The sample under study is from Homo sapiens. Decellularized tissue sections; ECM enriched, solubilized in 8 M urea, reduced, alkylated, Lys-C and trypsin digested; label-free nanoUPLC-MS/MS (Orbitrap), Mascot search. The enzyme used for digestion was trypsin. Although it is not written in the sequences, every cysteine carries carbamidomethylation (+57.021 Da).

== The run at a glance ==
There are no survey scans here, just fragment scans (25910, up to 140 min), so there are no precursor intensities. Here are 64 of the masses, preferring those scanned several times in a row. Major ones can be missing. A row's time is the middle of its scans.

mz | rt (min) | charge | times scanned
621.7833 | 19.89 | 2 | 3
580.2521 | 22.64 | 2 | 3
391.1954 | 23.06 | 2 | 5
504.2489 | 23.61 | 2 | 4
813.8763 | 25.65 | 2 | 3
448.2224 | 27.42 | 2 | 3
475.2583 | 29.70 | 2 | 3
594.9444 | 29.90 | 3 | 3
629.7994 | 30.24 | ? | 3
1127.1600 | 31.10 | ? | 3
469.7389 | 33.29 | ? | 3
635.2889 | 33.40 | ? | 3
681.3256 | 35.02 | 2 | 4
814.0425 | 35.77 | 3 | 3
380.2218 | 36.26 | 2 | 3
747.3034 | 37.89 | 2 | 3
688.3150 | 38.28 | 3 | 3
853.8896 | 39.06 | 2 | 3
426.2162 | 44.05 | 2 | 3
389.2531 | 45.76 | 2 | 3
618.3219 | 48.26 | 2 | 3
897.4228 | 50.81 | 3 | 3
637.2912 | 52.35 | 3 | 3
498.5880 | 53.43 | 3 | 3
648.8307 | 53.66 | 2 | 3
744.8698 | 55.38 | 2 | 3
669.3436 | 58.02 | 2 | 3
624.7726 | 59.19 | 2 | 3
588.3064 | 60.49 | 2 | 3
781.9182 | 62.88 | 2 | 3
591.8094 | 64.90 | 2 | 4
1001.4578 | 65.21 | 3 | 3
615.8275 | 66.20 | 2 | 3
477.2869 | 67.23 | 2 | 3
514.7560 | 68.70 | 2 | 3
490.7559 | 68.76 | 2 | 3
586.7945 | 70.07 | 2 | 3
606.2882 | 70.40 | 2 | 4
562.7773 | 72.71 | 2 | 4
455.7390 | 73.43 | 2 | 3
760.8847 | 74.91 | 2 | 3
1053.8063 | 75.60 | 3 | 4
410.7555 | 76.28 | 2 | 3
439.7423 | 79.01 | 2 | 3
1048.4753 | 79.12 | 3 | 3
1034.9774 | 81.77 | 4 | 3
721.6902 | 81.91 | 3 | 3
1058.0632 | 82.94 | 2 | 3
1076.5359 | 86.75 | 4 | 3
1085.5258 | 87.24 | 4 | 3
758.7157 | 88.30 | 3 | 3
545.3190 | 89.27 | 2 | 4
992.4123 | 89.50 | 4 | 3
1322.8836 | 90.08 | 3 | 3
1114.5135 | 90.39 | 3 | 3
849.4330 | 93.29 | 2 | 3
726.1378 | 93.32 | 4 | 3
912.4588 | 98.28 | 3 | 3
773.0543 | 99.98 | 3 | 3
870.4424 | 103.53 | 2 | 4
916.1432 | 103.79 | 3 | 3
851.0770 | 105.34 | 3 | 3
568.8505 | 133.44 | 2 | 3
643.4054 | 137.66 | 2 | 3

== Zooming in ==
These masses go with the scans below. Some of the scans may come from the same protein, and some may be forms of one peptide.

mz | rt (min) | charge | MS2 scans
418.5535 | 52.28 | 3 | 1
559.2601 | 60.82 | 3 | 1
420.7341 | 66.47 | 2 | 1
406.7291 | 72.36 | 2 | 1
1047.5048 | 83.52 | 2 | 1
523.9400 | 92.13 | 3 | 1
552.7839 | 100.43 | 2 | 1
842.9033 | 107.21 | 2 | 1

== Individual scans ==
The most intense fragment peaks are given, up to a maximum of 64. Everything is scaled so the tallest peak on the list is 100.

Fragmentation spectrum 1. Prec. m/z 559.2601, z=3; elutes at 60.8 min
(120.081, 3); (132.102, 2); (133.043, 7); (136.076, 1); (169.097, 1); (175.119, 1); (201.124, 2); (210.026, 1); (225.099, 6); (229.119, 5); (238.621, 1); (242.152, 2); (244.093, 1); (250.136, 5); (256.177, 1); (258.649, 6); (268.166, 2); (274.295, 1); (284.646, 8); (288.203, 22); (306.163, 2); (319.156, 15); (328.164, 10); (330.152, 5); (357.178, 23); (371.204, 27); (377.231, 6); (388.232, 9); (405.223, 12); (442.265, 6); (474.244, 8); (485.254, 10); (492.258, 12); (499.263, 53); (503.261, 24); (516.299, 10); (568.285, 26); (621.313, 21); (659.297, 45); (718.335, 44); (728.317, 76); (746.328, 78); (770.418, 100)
Likeliest peptide: RVDQCSCPAVHSFI
Conf.: very strong
Source protein: Somatomedin-B and thrombospondin type-1 domain-containing protein (SBSPON, Q8IVN8)
Annotated peaks: 770.418 y7+, 746.328 b6+, 728.317 b6-H2O+, 499.263 b4+, 659.297 b5+, 718.335 a6+, 371.204 b3+, 503.261 y4+, 492.258 int. PAVHS, 405.223 int. PAVH, 485.254 y4-H2O+, 133.043 immonium C(cam), 225.099 int. HS, 330.152 b5++, 250.136 b4++, 120.081 immonium F, 268.166 int. PAV, 132.102 y1+, 256.177 b2+, 169.097 int. PA, 244.093 int. DQ

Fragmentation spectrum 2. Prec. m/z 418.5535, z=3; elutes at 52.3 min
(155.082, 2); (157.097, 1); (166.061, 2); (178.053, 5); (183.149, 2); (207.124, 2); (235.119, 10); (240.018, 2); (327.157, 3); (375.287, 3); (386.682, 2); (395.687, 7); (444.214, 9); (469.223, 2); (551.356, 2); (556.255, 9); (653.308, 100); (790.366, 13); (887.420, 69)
Likeliest peptide: VGPLPHPSYMR
Conf.: very strong
Source protein: Amine oxidase [copper-containing] 3 (AOC3, Q16853) (or a close relative)
Annotated peaks: 653.308 y5+, 887.420 y7+, 790.366 y6+, 235.119 int. PH, 444.214 y7++, 556.255 y4+, 395.687 y6++, 327.157 y5++, 386.682 y6-H2O++, 207.124 int. PH-CO, 469.223 y3+, 155.082 int. GP, 157.097 b2+

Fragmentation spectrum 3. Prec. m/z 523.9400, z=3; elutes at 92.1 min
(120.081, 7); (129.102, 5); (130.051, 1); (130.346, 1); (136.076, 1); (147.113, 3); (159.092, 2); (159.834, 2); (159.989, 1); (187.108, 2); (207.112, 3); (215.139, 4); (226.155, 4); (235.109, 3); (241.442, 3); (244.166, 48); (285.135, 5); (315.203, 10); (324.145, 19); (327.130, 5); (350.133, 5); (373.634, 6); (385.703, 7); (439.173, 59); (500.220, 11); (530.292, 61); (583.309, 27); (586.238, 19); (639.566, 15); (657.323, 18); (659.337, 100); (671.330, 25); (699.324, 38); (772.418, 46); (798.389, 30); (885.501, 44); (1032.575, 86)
Likeliest peptide: VDWHFLLESQAPK
Conf.: very strong
Source protein: Amine oxidase [copper-containing] 3 (AOC3, Q16853)
Annotated peaks: 659.337 y6+, 1032.575 y9+, 530.292 y5+, 439.173 int. DWH, 244.166 y2+, 772.418 y7+, 885.501 y8+, 798.389 b6+, 586.238 int. DWHF, 324.145 int. WH, 315.203 y3+, 120.081 immonium F, 129.102 y1-H2O+, 285.135 int. HF, 226.155 y2-H2O+, 147.113 y1+, 187.108 a2+, 159.092 immonium W

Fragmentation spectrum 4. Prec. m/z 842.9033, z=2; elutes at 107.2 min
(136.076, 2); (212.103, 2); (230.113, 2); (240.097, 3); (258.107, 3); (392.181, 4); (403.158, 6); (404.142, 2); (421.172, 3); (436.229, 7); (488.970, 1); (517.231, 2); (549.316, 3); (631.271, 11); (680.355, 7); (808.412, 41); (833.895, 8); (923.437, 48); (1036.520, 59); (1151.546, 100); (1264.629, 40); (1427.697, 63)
Likeliest peptide: QEYLDIDQMIFNR
Conf.: very strong
Source protein: Amine oxidase [copper-containing] 3 (AOC3, Q16853)
Annotated peaks: 1151.546 y9+, 1427.697 y11+, 1036.520 y8+, 923.437 y7+, 808.412 y6+, 1264.629 y10+, 631.271 b5-H2O+, 833.895 p-H2O++, 680.355 y5+, 436.229 y3+, 403.158 b3-H2O+, 392.181 int. YLD, 549.316 y4+, 258.107 b2+, 240.097 b2-H2O+, 421.172 b3+, 404.142 b3-NH3+, 136.076 immonium Y, 230.113 a2+, 517.231 b4-NH3+

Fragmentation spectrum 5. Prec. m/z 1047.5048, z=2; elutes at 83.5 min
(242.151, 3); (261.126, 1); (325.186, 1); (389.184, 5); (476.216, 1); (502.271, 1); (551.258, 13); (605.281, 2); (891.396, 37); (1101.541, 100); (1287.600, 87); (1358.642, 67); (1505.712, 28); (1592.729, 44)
Likeliest peptide: IQM[+15.9949]LSFAGEPLPQN[+0.9840]SSMAR
Conf.: moderate
Next best: IQM[+15.9949]LSFAGEPLPQ[+0.9840]NSSMAR, very weak
Source protein: Amine oxidase [copper-containing] 3 (AOC3, Q16853)
Annotated peaks for the first candidate: 1101.541 y10+, 1287.600 y12+, 1358.642 y13+, 1592.729 y15+, 891.396 y8+, 1505.712 y14+, 551.258 y5+, 389.184 b3+, 242.151 b2+, 261.126 int. M[+15.9949]L, 325.186 b3-CH4SO+, 502.271 b4+, 476.216 int. QM[+15.9949]LS

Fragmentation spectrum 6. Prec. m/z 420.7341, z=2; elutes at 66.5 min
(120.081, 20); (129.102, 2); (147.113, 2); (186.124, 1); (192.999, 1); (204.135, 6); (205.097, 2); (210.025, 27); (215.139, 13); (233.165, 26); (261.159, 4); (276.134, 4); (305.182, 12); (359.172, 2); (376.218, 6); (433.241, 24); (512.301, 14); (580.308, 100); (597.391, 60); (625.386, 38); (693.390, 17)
Likeliest peptide: FLFGATGK
Conf.: very strong
Source protein: Amine oxidase [copper-containing] 3 (AOC3, Q16853)
Annotated peaks: 580.308 y6+, 233.165 a2+, 433.241 y5+, 120.081 immonium F, 693.390 y7+, 305.182 y3+, 204.135 y2+, 376.218 y4+, 261.159 b2+, 276.134 int. FGA, 205.097 int. FG, 129.102 y1-H2O+, 147.113 y1+, 186.124 y2-H2O+

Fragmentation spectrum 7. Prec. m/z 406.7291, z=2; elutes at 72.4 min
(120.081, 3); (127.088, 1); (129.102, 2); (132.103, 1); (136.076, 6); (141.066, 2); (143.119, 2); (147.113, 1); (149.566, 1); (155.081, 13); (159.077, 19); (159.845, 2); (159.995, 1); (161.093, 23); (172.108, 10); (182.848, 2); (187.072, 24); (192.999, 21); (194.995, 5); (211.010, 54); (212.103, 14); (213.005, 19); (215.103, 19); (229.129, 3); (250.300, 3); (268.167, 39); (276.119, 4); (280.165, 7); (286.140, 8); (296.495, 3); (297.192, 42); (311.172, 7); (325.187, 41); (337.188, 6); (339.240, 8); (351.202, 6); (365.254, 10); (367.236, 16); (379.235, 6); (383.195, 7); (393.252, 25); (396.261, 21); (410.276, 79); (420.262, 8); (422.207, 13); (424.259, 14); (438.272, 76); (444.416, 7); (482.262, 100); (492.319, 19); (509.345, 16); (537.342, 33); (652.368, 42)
Likeliest peptide: LGPGLVDAA
Conf.: strong
Source protein: Amine oxidase [copper-containing] 3 (AOC3, Q16853) (or a close relative)
Annotated peaks: 482.262 int. PGLVD, 410.276 a5+, 438.272 b5+, 652.368 b7+, 297.192 a4+, 325.187 b4+, 268.167 b3+, 537.342 b6+, 161.093 y2+, 509.345 a6+, 367.236 int. PGLV, 212.103 int. GPG, 420.262 b5-H2O+, 286.140 int. VDA, 276.119 y3+, 143.119 a2+

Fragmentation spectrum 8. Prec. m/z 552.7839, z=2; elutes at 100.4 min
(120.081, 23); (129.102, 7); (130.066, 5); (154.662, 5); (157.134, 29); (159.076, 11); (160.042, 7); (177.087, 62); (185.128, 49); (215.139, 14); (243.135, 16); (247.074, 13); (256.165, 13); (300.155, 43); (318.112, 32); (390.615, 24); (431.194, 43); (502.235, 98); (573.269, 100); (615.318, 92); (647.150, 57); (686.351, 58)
Likeliest peptide: LADMALALESA
Conf.: very strong
Source protein: Short-chain specific acyl-CoA dehydrogenase, mitochondrial (ACADS, P16219)
Annotated peaks: 502.235 b5+, 615.318 b6+, 177.087 y2+, 686.351 b7+, 185.128 b2+, 300.155 b3+, 431.194 b4+, 318.112 int. ADM, 157.134 a2+, 243.135 int. LE, 215.139 int. LE-CO, 247.074 int. DM, 256.165 int. ALA, 159.076 y2-H2O+

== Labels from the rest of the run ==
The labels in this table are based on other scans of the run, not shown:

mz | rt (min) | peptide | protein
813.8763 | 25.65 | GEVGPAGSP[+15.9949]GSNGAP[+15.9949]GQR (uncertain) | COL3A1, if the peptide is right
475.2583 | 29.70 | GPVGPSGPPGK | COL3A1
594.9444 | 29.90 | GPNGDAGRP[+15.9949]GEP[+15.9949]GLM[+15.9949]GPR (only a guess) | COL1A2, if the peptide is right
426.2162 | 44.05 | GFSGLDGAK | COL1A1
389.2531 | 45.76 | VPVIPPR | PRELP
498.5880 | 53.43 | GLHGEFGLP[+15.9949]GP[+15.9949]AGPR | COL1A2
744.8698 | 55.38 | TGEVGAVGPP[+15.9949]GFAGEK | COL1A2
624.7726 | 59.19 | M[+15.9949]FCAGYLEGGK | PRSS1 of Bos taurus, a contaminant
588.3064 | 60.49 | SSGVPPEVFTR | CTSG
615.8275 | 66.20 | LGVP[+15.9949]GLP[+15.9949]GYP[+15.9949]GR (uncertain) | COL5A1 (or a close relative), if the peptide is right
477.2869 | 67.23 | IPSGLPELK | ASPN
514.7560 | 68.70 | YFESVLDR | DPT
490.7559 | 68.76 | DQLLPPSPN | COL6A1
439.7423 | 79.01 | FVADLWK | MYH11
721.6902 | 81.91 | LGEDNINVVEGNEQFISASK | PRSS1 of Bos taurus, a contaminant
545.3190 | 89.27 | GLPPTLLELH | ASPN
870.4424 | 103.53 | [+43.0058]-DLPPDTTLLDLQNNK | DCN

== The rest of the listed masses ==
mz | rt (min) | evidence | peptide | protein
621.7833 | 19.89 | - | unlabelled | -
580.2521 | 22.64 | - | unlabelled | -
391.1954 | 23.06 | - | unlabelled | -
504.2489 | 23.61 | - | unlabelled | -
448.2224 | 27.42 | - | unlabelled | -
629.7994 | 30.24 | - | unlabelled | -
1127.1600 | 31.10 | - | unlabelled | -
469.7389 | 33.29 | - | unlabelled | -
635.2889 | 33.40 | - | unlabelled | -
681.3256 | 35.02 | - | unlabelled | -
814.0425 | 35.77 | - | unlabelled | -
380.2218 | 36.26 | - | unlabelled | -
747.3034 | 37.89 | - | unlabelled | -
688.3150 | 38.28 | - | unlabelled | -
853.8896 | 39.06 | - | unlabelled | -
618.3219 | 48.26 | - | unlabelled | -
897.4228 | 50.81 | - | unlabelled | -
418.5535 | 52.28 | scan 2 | VGPLPHPSYMR | AOC3 (or a close relative)
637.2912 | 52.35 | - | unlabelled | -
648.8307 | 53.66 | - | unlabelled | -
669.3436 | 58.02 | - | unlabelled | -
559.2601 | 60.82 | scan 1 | RVDQCSCPAVHSFI | SBSPON
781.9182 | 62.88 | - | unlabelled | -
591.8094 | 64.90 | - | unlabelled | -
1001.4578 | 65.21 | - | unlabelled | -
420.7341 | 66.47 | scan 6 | FLFGATGK | AOC3
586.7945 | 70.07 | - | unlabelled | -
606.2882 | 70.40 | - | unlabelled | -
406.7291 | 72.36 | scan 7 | LGPGLVDAA | AOC3 (or a close relative)
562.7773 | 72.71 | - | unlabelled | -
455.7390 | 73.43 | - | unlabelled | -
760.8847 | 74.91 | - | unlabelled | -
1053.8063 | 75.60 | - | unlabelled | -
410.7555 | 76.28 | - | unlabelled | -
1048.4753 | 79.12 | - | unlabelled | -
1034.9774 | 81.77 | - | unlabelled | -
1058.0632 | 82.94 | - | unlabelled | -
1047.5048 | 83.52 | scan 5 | IQM[+15.9949]LSFAGEPLPQN[+0.9840]SSMAR (site uncertain) | AOC3
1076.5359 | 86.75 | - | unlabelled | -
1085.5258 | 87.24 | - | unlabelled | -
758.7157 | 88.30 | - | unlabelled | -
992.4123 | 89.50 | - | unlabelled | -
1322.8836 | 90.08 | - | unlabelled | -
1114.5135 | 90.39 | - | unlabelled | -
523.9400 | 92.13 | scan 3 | VDWHFLLESQAPK | AOC3
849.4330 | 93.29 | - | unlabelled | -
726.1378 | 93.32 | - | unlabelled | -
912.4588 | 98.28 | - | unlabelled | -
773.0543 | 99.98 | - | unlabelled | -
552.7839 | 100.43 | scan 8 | LADMALALESA | ACADS
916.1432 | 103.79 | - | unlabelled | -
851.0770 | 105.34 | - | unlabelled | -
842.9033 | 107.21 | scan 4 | QEYLDIDQMIFNR | AOC3
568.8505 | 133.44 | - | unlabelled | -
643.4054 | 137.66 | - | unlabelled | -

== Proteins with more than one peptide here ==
- Scans 2, 3, 4, 5, 6 and 7: 6 peptides of Amine oxidase [copper-containing] 3 (AOC3, Q16853). These scans cover residues 79-87, 143-153, 174-186, 411-423, 499-506 and 605-623 of its 763 residues. 2 of the peptides could also come from a close relative.